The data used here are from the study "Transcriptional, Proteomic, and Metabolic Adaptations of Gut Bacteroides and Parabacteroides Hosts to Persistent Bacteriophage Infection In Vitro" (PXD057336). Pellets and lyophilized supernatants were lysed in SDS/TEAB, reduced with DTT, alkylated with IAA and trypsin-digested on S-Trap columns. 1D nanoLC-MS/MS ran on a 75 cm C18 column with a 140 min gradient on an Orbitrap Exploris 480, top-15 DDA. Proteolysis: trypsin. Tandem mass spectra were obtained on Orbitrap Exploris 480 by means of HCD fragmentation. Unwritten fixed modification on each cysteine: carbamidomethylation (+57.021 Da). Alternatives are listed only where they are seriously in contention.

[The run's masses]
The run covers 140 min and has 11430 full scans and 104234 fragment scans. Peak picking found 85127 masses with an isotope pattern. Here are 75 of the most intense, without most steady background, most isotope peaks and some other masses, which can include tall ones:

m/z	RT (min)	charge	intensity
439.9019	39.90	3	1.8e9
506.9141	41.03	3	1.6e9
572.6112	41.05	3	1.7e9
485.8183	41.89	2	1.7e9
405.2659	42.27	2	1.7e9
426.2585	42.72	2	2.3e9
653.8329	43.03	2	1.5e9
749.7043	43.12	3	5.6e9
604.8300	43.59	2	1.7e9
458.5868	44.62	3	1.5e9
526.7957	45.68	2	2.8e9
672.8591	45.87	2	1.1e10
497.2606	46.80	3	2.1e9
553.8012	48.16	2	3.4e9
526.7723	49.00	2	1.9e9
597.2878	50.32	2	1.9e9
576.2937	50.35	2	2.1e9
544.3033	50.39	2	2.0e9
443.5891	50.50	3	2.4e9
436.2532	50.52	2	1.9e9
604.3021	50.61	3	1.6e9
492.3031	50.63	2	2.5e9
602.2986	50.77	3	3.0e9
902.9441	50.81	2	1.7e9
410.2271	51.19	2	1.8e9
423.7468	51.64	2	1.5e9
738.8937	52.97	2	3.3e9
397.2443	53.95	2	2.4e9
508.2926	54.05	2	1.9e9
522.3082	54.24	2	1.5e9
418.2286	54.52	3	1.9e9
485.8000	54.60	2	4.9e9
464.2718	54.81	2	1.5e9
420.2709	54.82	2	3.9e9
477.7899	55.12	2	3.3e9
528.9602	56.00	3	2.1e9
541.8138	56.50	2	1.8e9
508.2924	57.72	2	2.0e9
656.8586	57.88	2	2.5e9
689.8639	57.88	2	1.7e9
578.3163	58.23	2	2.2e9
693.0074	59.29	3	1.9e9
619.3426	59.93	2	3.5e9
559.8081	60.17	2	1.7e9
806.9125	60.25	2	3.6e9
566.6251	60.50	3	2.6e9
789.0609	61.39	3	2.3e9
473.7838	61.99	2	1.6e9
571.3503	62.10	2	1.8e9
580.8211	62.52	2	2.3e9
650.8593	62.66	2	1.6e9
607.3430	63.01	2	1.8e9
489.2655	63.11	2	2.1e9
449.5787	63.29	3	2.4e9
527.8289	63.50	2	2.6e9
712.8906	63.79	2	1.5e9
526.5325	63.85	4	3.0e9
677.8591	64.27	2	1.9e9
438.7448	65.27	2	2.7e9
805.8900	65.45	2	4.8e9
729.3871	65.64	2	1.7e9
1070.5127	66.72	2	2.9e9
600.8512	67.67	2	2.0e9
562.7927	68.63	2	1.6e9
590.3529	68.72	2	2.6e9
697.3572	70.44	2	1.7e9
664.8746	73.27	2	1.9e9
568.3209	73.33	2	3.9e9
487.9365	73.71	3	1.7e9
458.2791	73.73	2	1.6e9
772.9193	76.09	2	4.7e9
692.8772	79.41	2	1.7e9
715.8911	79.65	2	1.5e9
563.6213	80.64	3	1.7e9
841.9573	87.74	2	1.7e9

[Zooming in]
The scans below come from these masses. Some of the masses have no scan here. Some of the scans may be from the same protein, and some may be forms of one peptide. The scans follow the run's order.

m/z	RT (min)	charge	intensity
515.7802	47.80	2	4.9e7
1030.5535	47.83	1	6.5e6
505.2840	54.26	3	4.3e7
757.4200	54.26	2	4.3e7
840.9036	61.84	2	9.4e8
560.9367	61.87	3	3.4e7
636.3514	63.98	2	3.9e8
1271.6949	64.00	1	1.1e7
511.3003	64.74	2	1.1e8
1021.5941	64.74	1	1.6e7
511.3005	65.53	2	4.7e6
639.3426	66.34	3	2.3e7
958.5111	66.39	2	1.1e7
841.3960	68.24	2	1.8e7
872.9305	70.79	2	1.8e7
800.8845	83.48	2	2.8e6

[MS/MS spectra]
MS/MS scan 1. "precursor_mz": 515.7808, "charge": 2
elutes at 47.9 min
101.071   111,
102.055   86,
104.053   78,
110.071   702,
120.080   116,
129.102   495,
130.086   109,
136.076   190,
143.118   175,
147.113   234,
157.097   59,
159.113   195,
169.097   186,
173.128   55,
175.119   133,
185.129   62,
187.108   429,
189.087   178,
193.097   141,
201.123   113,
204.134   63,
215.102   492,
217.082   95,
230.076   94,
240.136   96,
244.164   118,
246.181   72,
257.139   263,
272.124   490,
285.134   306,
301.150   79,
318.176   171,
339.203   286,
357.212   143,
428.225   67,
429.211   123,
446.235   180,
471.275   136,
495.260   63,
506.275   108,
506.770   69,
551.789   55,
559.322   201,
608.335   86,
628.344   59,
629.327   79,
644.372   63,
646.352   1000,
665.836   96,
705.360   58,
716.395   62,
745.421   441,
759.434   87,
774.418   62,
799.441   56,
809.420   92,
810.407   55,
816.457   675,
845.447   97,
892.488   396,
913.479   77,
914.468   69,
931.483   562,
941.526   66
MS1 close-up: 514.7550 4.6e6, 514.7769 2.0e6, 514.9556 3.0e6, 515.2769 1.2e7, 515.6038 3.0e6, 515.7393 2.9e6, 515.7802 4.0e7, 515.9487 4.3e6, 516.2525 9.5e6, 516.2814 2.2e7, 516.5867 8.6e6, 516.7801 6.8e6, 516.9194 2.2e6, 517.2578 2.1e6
Annotated peaks: 147.113 (y1), 204.134 (y2), 318.176 (y3), 446.235 (y4), 559.322 (y5), 646.352 (y6), 759.434 (y7), 816.457 (y8), 931.483 (y9), 215.102 (b2), 272.124 (b3), 129.102 (y1-H2O), 130.086 (y1-NH3), 301.150 (y3-NH3), 428.225 (y4-H2O), 429.211 (y4-NH3), 628.344 (y6-H2O), 629.327 (y6-NH3), 913.479 (y9-H2O), 809.420 (b8-H2O), 187.108 (a2), 506.770 (parent-H2O(2+)), 173.128 (int(LS-CO)), 201.123 (int(LS)), 101.071 (imm. Q)
Interpretation: VDGLSLQNGK
Reliability: very high
From: Uncharacterized protein (DWZ95_11715, A0A3E4KTU7, Bacteroides intestinalis)

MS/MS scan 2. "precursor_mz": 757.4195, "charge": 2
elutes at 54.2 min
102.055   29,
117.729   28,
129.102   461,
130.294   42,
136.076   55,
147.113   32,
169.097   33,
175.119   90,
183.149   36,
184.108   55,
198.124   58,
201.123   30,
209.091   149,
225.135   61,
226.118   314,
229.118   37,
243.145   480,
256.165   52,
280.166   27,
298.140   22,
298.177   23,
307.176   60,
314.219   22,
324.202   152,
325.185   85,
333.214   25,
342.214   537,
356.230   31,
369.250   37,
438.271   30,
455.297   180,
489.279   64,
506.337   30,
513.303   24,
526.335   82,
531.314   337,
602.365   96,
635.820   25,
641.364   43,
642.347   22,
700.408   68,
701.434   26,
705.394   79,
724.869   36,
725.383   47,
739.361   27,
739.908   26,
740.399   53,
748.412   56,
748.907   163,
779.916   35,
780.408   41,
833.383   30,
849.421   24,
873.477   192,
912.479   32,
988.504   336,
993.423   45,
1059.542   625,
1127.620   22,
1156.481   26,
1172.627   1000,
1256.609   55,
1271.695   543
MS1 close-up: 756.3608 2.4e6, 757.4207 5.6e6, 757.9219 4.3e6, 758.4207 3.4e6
Annotated peaks: 175.119 (y1), 489.279 (y4), 602.365 (y5), 701.434 (y6), 873.477 (y8), 988.504 (y9), 1059.542 (y10), 1172.627 (y11), 1271.695 (y12), 243.145 (b2), 342.214 (b3), 455.297 (b4), 526.335 (b5), 641.364 (b6), 912.479 (b9), 225.135 (b2-H2O), 226.118 (b2-NH3), 324.202 (b3-H2O), 325.185 (b3-NH3), 438.271 (b4-NH3), 739.361 (b7-NH3), 314.219 (a3), 748.412 (parent-H2O(2+)), 748.907 (parent-NH3(2+))
Interpretation: NKVLADDGVLTNVR
Reliability: very high
From: Uncharacterized protein (DWZ95_11715, A0A3E4KTU7, Bacteroides intestinalis)

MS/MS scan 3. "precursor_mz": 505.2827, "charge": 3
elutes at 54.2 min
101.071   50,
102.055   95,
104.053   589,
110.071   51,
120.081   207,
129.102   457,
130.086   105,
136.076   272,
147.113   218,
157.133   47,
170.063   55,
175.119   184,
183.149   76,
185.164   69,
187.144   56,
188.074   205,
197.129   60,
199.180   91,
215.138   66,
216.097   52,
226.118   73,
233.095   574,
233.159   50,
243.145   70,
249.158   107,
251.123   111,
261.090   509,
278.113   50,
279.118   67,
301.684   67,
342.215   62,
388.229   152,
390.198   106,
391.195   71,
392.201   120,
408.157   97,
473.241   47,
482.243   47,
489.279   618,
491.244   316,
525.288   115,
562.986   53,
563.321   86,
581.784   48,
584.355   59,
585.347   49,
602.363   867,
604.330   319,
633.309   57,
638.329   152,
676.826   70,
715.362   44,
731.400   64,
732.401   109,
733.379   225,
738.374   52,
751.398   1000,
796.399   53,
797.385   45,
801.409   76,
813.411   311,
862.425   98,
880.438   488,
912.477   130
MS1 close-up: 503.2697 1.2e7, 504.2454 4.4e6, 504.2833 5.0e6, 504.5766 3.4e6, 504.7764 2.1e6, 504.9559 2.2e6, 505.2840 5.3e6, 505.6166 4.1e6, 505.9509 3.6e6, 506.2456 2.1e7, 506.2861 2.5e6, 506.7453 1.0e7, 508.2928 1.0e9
Same neutral mass as scan 2, at another charge and at about the same time. The peaks in common include scan 2's b2, b3, b9, y1, y4 and y5.
Annotated peaks: 175.119 (y1), 388.229 (y3), 489.279 (y4), 602.363 (y5), 301.684 (y5(2+)), 243.145 (b2), 342.215 (b3), 813.411 (b8), 912.477 (b9), 584.355 (y5-H2O), 226.118 (b2-NH3), 738.374 (b7-H2O)
Interpretation: NKVLADDGVLTNVR
Reliability: very high
From: Uncharacterized protein (DWZ95_11715, A0A3E4KTU7, Bacteroides intestinalis)
Further peaks fit a co-eluting peptide: MEFLTNEK, 2+, precursor 506.24. Ions: 147.113 (y1), 261.090 (b2), 390.198 (y3), 408.157 (b3), 491.244 (y4), 604.330 (y5), 751.398 (y6), 880.438 (y7)

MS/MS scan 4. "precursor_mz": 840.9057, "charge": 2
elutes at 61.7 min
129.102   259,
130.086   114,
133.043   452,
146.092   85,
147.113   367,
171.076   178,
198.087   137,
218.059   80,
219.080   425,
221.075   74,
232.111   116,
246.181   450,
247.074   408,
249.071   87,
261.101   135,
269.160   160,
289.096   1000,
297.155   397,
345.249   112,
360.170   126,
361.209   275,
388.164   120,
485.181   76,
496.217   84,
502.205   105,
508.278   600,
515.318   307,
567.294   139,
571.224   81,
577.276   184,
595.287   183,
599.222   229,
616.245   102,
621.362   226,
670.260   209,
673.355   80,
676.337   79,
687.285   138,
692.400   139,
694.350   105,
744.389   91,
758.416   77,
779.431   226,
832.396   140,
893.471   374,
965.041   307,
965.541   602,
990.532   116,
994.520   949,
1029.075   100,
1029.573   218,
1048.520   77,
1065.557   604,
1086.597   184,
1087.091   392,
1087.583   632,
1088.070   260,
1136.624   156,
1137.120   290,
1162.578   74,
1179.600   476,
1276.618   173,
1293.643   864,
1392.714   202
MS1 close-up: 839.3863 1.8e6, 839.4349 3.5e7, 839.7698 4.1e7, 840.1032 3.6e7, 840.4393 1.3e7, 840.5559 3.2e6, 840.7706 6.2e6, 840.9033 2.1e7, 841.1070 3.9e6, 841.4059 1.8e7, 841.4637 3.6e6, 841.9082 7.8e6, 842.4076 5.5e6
Annotated peaks: 147.113 (y1), 246.181 (y2), 361.209 (y3), 508.278 (y4), 621.362 (y5), 692.400 (y6), 779.431 (y7), 893.471 (y8), 994.520 (y9), 1065.557 (y10), 1179.600 (y11), 1293.643 (y12), 1392.714 (y13), 289.096 (b3), 388.164 (b4), 502.205 (b5), 616.245 (b6), 687.285 (b7), 129.102 (y1-H2O), 130.086 (y1-NH3), 1048.520 (y10-NH3), 1162.578 (y11-NH3), 1276.618 (y12-NH3), 485.181 (b5-NH3), 599.222 (b6-NH3), 670.260 (b7-NH3), 261.101 (a3), 360.170 (a4), 832.396 (parent-NH3(2+)), 218.059 (int(GC)), 133.043 (imm. C(cam))
Interpretation: AGCVNNATNSAIFDVK
Reliability: very high
From: Uncharacterized protein (DWZ95_11715, A0A3E4KTU7, Bacteroides intestinalis)

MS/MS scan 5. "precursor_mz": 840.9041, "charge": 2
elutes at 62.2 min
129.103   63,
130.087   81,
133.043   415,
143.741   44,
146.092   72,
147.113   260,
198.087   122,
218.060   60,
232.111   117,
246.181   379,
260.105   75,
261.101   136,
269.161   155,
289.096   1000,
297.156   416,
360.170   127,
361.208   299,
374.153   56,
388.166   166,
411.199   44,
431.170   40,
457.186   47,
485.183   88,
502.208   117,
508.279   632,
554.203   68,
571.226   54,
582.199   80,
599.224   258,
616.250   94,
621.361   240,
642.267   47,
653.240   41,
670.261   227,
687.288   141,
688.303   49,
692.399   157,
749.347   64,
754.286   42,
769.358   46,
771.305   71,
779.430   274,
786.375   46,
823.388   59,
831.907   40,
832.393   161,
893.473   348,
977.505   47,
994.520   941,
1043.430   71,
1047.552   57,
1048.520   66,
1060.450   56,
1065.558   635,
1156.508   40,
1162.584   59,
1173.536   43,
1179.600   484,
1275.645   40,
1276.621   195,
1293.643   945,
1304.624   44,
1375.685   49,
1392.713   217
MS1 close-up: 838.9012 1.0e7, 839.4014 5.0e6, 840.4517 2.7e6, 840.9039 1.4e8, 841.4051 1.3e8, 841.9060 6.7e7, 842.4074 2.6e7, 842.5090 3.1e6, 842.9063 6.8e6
The same precursor as scan 4 and at about the same time. The peaks in common include scan 4's y6, y7, y8, y9, y10, y11, y12 and y13.
Annotated peaks: 147.113 (y1), 246.181 (y2), 361.208 (y3), 508.279 (y4), 621.361 (y5), 692.399 (y6), 779.430 (y7), 893.473 (y8), 994.520 (y9), 1065.558 (y10), 1179.600 (y11), 1293.643 (y12), 1392.713 (y13), 289.096 (b3), 388.166 (b4), 502.208 (b5), 616.250 (b6), 687.288 (b7), 1060.450 (b11), 1173.536 (b12), 129.103 (y1-H2O), 130.087 (y1-NH3), 1047.552 (y10-H2O), 1162.584 (y11-NH3), 1275.645 (y12-H2O), 1276.621 (y12-NH3), 1375.685 (y13-NH3), 485.183 (b5-NH3), 599.224 (b6-NH3), 670.261 (b7-NH3), 771.305 (b8-NH3), 1043.430 (b11-NH3), 1156.508 (b12-NH3), 261.101 (a3), 360.170 (a4), 831.907 (parent-H2O(2+)), 832.393 (parent-NH3(2+)), 218.060 (int(GC)), 232.111 (int(CV-CO)), 260.105 (int(CV)), 431.170 (int(GCVN)), 133.043 (imm. C(cam))
Interpretation: AGCVNNATNSAIFDVK
Reliability: very high
From: Uncharacterized protein (DWZ95_11715, A0A3E4KTU7, Bacteroides intestinalis)

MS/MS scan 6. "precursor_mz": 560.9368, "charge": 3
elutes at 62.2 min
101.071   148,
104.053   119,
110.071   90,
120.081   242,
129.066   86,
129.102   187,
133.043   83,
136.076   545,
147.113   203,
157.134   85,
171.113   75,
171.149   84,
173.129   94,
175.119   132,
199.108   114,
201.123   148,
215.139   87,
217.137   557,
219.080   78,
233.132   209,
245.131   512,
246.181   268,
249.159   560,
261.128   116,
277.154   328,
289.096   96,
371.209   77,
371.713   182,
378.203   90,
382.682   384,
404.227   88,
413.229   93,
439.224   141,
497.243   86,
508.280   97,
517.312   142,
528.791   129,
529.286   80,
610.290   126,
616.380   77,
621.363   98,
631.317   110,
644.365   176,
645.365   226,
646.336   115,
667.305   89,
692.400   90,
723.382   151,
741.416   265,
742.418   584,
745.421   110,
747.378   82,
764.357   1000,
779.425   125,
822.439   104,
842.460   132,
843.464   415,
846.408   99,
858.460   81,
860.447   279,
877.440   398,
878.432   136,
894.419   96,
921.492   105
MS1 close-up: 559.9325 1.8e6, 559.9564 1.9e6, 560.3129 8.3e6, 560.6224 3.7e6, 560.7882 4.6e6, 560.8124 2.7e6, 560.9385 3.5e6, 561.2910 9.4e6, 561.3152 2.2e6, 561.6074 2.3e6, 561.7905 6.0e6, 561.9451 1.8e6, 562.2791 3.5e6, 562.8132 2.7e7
The same neutral mass as scan 5, in a different charge state and at about the same time. Recurring here: that scan's b3, y1, y2, y4, y5, y6 and y7.
Annotated peaks: 147.113 (y1), 246.181 (y2), 508.280 (y4), 621.363 (y5), 692.400 (y6), 779.425 (y7), 129.066 (b2), 289.096 (b3), 129.102 (y1-H2O), 101.071 (a2), 120.081 (imm. F), 133.043 (imm. C(cam))
Interpretation: AGCVNNATNSAIFDVK
Reliability: high
From: Uncharacterized protein (DWZ95_11715, A0A3E4KTU7, Bacteroides intestinalis)
Further peaks fit a co-eluting peptide: YLTPPSVDVK, 2+, precursor 559.81. Ions: 277.154 (b2), 378.203 (b3), 644.365 (y6), 741.416 (y7), 842.460 (y8)

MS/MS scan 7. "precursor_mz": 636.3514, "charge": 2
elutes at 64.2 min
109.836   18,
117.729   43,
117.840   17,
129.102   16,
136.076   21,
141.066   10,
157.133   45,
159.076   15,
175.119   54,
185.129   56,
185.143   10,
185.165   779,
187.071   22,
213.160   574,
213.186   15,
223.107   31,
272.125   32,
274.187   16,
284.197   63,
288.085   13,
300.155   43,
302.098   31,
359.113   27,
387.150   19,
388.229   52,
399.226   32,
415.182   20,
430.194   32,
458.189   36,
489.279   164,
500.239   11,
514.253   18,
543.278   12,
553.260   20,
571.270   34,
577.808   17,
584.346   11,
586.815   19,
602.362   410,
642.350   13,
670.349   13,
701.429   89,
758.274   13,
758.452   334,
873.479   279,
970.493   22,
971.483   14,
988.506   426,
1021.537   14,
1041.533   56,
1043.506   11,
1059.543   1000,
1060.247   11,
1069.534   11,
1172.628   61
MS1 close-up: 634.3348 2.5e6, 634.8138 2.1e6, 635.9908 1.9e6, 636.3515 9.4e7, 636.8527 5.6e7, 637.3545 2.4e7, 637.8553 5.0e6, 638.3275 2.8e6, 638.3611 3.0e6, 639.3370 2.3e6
Compared with scan 2, the neutral mass is about 242.14 Da lighter. Recurring here: that scan's y1, y4, y5, y6, y8, y9, y10 and y11. Moved by the same mass: scan 2's b4 to 213.160 (b2 here), b5 to 284.197 (b3 here), b6 to 399.226 (b4 here).
Annotated peaks: 175.119 (y1), 274.187 (y2), 388.229 (y3), 489.279 (y4), 602.362 (y5), 701.429 (y6), 758.452 (y7), 873.479 (y8), 988.506 (y9), 1059.543 (y10), 1172.628 (y11), 586.815 (y11(2+)), 213.160 (b2), 284.197 (b3), 399.226 (b4), 514.253 (b5), 571.270 (b6), 584.346 (y5-H2O), 970.493 (y9-H2O), 971.483 (y9-NH3), 1041.533 (y10-H2O), 577.808 (y11-H2O(2+)), 553.260 (b6-H2O), 185.165 (a2), 543.278 (a6), 157.133 (int(LA-CO)), 159.076 (int(AD-CO)), 185.129 (int(LA)), 187.071 (int(AD)), 272.125 (int(DGV)), 288.085 (int(DDG)), 300.155 (int(LAD)), 302.098 (int(ADD)), 387.150 (int(DDGV)), 415.182 (int(LADD))
Interpretation: VLADDGVLTNVR
Reliability: very high
From: Uncharacterized protein (DWZ95_11715, A0A3E4KTU7, Bacteroides intestinalis)

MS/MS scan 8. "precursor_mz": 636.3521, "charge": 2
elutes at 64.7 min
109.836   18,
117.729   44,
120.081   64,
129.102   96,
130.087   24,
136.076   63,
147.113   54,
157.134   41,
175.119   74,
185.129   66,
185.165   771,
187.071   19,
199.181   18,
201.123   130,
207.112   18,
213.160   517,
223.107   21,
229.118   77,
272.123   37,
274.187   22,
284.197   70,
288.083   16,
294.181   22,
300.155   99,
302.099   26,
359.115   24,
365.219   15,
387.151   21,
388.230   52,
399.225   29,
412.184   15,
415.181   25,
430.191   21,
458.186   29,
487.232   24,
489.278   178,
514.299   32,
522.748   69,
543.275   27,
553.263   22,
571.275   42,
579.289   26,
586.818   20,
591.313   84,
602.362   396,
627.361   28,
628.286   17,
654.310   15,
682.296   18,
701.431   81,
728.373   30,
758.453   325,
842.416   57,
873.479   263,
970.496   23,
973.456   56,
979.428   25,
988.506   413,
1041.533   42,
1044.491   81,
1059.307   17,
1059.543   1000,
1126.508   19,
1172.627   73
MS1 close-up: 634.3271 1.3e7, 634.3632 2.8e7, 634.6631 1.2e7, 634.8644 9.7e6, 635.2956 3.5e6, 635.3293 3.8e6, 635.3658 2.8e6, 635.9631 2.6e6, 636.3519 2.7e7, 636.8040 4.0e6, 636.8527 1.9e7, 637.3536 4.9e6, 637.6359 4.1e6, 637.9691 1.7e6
The same precursor as scan 7 and at about the same time. Recurring here: that scan's y5, y6, y7, y8, y9, y10, y11 and y11(2+).
Annotated peaks: 175.119 (y1), 274.187 (y2), 388.230 (y3), 489.278 (y4), 602.362 (y5), 701.431 (y6), 758.453 (y7), 873.479 (y8), 988.506 (y9), 1059.543 (y10), 1172.627 (y11), 586.818 (y11(2+)), 213.160 (b2), 284.197 (b3), 399.225 (b4), 571.275 (b6), 970.496 (y9-H2O), 1041.533 (y10-H2O), 553.263 (b6-H2O), 185.165 (a2), 543.275 (a6), 157.134 (int(LA-CO)), 185.129 (int(LA)), 187.071 (int(AD)), 272.123 (int(DGV)), 288.083 (int(DDG)), 300.155 (int(LAD)), 302.099 (int(ADD)), 387.151 (int(DDGV)), 415.181 (int(LADD))
Interpretation: VLADDGVLTNVR
Reliability: very high
From: Uncharacterized protein (DWZ95_11715, A0A3E4KTU7, Bacteroides intestinalis)

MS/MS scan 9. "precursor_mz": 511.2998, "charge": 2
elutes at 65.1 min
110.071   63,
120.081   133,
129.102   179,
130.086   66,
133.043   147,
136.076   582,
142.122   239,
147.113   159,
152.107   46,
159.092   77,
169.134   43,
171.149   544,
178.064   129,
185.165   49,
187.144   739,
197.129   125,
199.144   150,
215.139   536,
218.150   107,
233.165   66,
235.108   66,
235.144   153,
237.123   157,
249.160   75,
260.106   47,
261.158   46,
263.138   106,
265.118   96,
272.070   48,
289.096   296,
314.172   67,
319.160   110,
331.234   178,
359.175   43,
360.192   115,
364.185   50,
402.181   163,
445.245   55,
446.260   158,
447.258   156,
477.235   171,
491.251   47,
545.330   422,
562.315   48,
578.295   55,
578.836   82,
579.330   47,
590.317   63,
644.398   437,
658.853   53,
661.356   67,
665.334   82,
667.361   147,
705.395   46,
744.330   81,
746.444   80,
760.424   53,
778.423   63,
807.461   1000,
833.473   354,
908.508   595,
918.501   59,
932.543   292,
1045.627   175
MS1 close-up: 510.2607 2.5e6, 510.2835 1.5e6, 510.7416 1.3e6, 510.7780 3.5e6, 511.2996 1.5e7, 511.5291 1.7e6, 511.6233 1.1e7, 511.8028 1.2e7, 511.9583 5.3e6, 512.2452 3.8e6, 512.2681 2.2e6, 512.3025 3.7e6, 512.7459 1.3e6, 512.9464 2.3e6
Annotated peaks: 147.113 (y1), 218.150 (y2), 331.234 (y3), 446.260 (y4), 545.330 (y5), 644.398 (y6), 807.461 (y7), 908.508 (y8), 215.139 (b2), 129.102 (y1-H2O), 130.086 (y1-NH3), 197.129 (b2-H2O), 360.192 (b3-H2O), 187.144 (a2), 235.144 (int(YV-CO)), 237.123 (int(TY-CO)), 263.138 (int(YV)), 265.118 (int(TY)), 314.172 (int(VVD)), 364.185 (int(TYV)), 477.235 (int(YVVD)), 136.076 (imm. Y)
Interpretation: ITYVVDIAK
Reliability: very high
From: Uncharacterized protein (DWZ95_11715, A0A3E4KTU7, Bacteroides intestinalis)
Further peaks fit a co-eluting peptide: VVCQIVSSLVKGDK, 3+, precursor 511.29. Ions: 199.144 (b2), 319.160 (y3), 359.175 (b3), 447.258 (y4), 746.444 (y7), 833.473 (y8), 932.543 (y9), 1045.627 (y10)

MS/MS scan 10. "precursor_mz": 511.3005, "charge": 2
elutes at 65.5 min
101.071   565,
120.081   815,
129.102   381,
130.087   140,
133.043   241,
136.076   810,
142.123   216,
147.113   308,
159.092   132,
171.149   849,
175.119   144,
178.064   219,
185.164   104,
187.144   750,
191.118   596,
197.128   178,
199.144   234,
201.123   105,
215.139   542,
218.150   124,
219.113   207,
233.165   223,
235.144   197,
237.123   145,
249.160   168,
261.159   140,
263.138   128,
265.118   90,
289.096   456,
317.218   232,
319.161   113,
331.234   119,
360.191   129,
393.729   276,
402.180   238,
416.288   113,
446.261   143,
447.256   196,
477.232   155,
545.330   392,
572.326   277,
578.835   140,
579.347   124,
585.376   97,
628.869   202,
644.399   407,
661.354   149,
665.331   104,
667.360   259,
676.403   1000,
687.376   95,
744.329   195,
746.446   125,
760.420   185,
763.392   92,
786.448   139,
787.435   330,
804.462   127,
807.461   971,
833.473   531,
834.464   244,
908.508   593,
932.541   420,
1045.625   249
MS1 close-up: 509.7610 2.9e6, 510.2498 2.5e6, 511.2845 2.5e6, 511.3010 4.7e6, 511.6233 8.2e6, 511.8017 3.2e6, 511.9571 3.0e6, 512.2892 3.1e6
Same precursor as scan 9 and at about the same time. The peaks in common include that scan's y1, y2, y3, y4, y5, y6, y7 and y8.
Annotated peaks: 147.113 (y1), 218.150 (y2), 331.234 (y3), 446.261 (y4), 545.330 (y5), 644.399 (y6), 807.461 (y7), 908.508 (y8), 215.139 (b2), 129.102 (y1-H2O), 130.087 (y1-NH3), 201.123 (y2-NH3), 197.128 (b2-H2O), 360.191 (b3-H2O), 187.144 (a2), 477.232 (int(YVVD)), 136.076 (imm. Y)
Interpretation: ITYVVDIAK
Reliability: very high
From: Uncharacterized protein (DWZ95_11715, A0A3E4KTU7, Bacteroides intestinalis)
Further peaks fit a co-eluting peptide: VVCQIVSSLVKGDK, 3+, precursor 511.29. Ions: 199.144 (b2), 319.161 (y3), 447.256 (y4), 746.446 (y7), 833.473 (y8), 932.541 (y9), 1045.625 (y10)

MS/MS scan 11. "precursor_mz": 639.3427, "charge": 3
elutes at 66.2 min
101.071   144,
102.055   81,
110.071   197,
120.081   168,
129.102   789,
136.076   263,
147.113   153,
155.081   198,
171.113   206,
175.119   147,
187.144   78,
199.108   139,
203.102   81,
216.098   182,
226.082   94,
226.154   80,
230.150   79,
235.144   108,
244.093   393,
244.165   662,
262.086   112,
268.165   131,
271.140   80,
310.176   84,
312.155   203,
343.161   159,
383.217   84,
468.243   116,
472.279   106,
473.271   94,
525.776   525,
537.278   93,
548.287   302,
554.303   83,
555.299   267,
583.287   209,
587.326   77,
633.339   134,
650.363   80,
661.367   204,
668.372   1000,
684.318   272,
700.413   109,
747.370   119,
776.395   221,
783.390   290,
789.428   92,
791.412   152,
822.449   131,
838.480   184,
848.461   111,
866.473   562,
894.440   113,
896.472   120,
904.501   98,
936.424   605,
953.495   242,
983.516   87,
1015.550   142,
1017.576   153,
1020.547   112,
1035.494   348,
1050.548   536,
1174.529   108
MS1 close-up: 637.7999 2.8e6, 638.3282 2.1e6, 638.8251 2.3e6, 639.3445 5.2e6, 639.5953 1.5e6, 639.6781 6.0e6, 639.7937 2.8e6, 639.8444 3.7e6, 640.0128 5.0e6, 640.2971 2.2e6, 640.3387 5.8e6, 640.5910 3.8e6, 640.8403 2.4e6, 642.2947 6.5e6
Annotated peaks: 310.176 (y2), 468.243 (y4), 684.318 (y6), 783.390 (y7), 896.472 (y8), 953.495 (y9), 1050.548 (y10), 525.776 (y10(2+)), 668.372 (b6), 383.217 (b7(2+)), 866.473 (b8), 1020.547 (b10), 537.278 (b5-H2O), 650.363 (b6-H2O), 848.461 (b8-H2O), 102.055 (a1), 838.480 (a8), 633.339 (parent-H2O(3+)), 268.165 (int(PGI)), 136.076 (imm. Y)
Interpretation: ERPATLPTPGIVTDGTKY
Reliability: very high
From: Uncharacterized protein (DWZ95_11715, A0A3E4KTU7, Bacteroides intestinalis)
Further peaks fit a co-eluting peptide: NEVCDLPFER, 2+, precursor 639.80. Ions: 175.119 (y1), 244.093 (b2), 343.161 (b3), 661.367 (y5), 776.395 (y6), 936.424 (y7), 1035.494 (y8)

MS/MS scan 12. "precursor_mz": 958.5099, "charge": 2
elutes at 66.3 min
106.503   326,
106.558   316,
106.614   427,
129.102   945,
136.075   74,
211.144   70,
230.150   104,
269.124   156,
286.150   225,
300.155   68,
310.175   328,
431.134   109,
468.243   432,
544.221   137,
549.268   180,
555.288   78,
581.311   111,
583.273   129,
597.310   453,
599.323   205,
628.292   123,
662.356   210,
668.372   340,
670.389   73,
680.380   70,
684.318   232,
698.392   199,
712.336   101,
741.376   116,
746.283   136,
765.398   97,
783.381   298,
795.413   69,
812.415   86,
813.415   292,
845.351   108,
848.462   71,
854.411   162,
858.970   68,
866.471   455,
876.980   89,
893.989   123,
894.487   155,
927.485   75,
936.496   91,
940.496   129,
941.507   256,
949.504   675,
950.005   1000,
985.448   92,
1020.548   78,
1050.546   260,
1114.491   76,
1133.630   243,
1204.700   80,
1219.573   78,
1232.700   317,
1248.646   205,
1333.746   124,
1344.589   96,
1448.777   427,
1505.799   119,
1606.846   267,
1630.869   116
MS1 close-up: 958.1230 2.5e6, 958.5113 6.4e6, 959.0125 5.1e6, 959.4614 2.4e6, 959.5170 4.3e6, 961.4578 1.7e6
Same neutral mass as scan 11, at another charge and at about the same time. Shared peaks include scan 11's b6, b8, b10, y2, y4, y6, y7 and y10.
Annotated peaks: 310.175 (y2), 468.243 (y4), 583.273 (y5), 684.318 (y6), 783.381 (y7), 1050.546 (y10), 1248.646 (y12), 1630.869 (y16), 893.989 (y17(2+)), 286.150 (b2), 555.288 (b5), 668.372 (b6), 866.471 (b8), 1020.548 (b10), 1133.630 (b11), 1232.700 (b12), 1333.746 (b13), 1448.777 (b14), 1505.799 (b15), 1606.846 (b16), 269.124 (b2-NH3), 848.462 (b8-H2O), 795.413 (b16-NH3(2+)), 858.970 (b17-H2O(2+)), 1204.700 (a12), 949.504 (parent-H2O(2+)), 950.005 (parent-NH3(2+)), 211.144 (int(LP)), 230.150 (int(TK)), 136.075 (imm. Y), 894.487 (y17(2+) M+1)
Interpretation: ERPATLPTPGIVTDGTKY
Reliability: very high
From: Uncharacterized protein (DWZ95_11715, A0A3E4KTU7, Bacteroides intestinalis)

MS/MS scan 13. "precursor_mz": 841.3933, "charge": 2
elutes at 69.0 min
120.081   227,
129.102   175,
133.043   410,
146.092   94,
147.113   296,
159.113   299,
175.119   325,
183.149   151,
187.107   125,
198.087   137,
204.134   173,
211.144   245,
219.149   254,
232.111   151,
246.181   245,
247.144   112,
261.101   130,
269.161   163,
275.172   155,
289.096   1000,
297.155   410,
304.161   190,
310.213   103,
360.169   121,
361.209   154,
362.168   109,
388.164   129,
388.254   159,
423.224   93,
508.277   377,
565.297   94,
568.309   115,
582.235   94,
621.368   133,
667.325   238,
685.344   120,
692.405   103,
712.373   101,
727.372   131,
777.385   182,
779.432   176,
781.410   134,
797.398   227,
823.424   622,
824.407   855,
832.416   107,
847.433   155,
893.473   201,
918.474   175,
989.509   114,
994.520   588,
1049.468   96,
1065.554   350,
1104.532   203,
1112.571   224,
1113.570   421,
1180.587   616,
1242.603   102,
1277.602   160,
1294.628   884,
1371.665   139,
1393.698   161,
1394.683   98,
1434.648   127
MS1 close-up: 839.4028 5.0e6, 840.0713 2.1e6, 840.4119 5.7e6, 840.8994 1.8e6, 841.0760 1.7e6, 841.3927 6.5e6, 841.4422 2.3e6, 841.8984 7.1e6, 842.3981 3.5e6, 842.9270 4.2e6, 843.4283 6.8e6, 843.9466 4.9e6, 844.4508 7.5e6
Relative to scan 4, this peptide measures about 0.98 Da heavier. The peaks in common include that scan's y1, y2, y3, y4, y7, y8, y9 and y10. Shifted by that mass: that scan's y11 to 1180.587, y12 to 1294.628, y13 to 1393.698.
Annotated peaks: 147.113 (y1), 246.181 (y2), 361.209 (y3), 508.277 (y4), 779.432 (y7), 893.473 (y8), 994.520 (y9), 1065.554 (y10), 1180.587 (y11), 1294.628 (y12), 1393.698 (y13), 289.096 (b3), 388.164 (b4), 129.102 (y1-H2O), 1277.602 (y12-NH3), 261.101 (a3), 360.169 (a4), 362.168 (int(FDV)), 120.081 (imm. F), 133.043 (imm. C(cam))
Interpretation: AGCVNN[Deamidated]ATNSAIFDVK
Reliability: very high
From: Uncharacterized protein (DWZ95_11715, A0A3E4KTU7, Bacteroides intestinalis)

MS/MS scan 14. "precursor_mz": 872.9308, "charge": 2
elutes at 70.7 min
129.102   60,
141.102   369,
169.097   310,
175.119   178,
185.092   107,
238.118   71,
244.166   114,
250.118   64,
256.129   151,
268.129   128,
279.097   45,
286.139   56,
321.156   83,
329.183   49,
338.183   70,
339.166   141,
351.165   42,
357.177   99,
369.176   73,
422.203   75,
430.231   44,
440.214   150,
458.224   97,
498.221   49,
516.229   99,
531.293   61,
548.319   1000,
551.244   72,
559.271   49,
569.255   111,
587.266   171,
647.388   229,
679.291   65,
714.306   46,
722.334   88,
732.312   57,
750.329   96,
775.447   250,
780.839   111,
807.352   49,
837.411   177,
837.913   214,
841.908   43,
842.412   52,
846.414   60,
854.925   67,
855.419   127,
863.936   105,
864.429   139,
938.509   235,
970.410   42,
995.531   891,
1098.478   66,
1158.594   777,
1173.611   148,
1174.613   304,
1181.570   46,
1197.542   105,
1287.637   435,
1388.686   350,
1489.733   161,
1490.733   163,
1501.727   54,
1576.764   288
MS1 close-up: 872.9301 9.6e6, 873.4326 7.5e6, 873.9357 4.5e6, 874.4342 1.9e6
Annotated peaks: 175.119 (y1), 338.183 (y2), 548.319 (y4), 647.388 (y5), 775.447 (y6), 938.509 (y7), 995.531 (y8), 1158.594 (y9), 1287.637 (y10), 1388.686 (y11), 1489.733 (y12), 1576.764 (y13), 837.411 (y14(2+)), 169.097 (b2), 256.129 (b3), 357.177 (b4), 458.224 (b5), 587.266 (b6), 750.329 (b7), 807.352 (b8), 970.410 (b9), 1098.478 (b10), 1197.542 (b11), 321.156 (y2-NH3), 531.293 (y4-NH3), 238.118 (b3-H2O), 339.166 (b4-H2O), 440.214 (b5-H2O), 569.255 (b6-H2O), 732.312 (b7-H2O), 141.102 (a2), 329.183 (a4), 430.231 (a5), 559.271 (a6), 722.334 (a7), 185.092 (int(PS)), 268.129 (int(PST-H2O)), 286.139 (int(PST)), 516.229 (int(PSTTE)), 679.291 (int(PSTTEY)), 837.913 (y14(2+) M+1), 1490.733 (y12 M+1)
Interpretation: APSTTEYGYQVPLYR
Reliability: very high
From: Uncharacterized protein (DWZ95_11715, A0A3E4KTU7, Bacteroides intestinalis)

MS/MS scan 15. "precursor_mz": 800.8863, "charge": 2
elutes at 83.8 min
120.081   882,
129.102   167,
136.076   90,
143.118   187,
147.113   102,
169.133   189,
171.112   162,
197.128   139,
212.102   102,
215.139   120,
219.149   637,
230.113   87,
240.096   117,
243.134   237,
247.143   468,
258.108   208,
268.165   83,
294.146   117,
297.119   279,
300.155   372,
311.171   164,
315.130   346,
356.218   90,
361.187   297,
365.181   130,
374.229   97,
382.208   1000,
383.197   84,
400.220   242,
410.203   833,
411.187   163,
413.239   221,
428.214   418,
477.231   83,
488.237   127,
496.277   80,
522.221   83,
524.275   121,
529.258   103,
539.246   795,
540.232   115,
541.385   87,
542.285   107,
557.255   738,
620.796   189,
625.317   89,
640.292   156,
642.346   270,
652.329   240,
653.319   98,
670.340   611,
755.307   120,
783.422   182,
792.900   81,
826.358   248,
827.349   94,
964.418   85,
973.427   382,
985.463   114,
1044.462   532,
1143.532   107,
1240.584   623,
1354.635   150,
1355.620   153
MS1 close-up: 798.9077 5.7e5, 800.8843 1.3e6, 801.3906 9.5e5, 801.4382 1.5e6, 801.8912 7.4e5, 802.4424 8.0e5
Annotated peaks: 147.113 (y1), 477.231 (y4), 640.292 (y5), 826.358 (y7), 973.427 (y8), 1044.462 (y9), 1143.532 (y10), 1240.584 (y11), 620.796 (y11(2+)), 1354.635 (y12), 247.143 (b2), 361.187 (b3), 129.102 (y1-H2O), 219.149 (a2), 268.165 (int(PVA)), 311.171 (int(VNP)), 382.208 (int(NPVA)), 120.081 (imm. F), 136.076 (imm. Y)
Interpretation: FVNPVAFADYTNDK
Reliability: very high
From: Uncharacterized protein (DWZ95_11715, A0A3E4KTU7, Bacteroides intestinalis)

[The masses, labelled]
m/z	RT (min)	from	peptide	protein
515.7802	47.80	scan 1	VDGLSLQNGK	Uncharacterized protein (A0A3E4KTU7)
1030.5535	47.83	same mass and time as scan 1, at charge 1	VDGLSLQNGK	Uncharacterized protein (A0A3E4KTU7)
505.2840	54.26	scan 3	NKVLADDGVLTNVR	Uncharacterized protein (A0A3E4KTU7)
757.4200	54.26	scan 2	NKVLADDGVLTNVR	Uncharacterized protein (A0A3E4KTU7)
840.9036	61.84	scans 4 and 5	AGCVNNATNSAIFDVK	Uncharacterized protein (A0A3E4KTU7)
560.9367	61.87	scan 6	AGCVNNATNSAIFDVK	Uncharacterized protein (A0A3E4KTU7)
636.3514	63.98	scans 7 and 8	VLADDGVLTNVR	Uncharacterized protein (A0A3E4KTU7)
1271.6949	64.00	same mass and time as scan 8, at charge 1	VLADDGVLTNVR	Uncharacterized protein (A0A3E4KTU7)
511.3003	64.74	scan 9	ITYVVDIAK	Uncharacterized protein (A0A3E4KTU7)
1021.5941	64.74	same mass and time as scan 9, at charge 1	ITYVVDIAK	Uncharacterized protein (A0A3E4KTU7)
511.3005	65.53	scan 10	ITYVVDIAK	Uncharacterized protein (A0A3E4KTU7)
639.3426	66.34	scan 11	ERPATLPTPGIVTDGTKY	Uncharacterized protein (A0A3E4KTU7)
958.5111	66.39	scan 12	ERPATLPTPGIVTDGTKY	Uncharacterized protein (A0A3E4KTU7)
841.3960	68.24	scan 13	AGCVNN[Deamidated]ATNSAIFDVK	Uncharacterized protein (A0A3E4KTU7)
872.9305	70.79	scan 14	APSTTEYGYQVPLYR	Uncharacterized protein (A0A3E4KTU7)
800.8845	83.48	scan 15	FVNPVAFADYTNDK	Uncharacterized protein (A0A3E4KTU7)

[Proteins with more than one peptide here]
- Scans 1, 2, 3, 4, 5, 6, 7, 8, 9, 10, 11, 12, 13, 14 and 15: 8 peptides of Uncharacterized protein (DWZ95_11715, A0A3E4KTU7, Bacteroides intestinalis). These scans cover residues 872-901, 908-922, 969-1001 and 1055-1072 of its 1072 residues.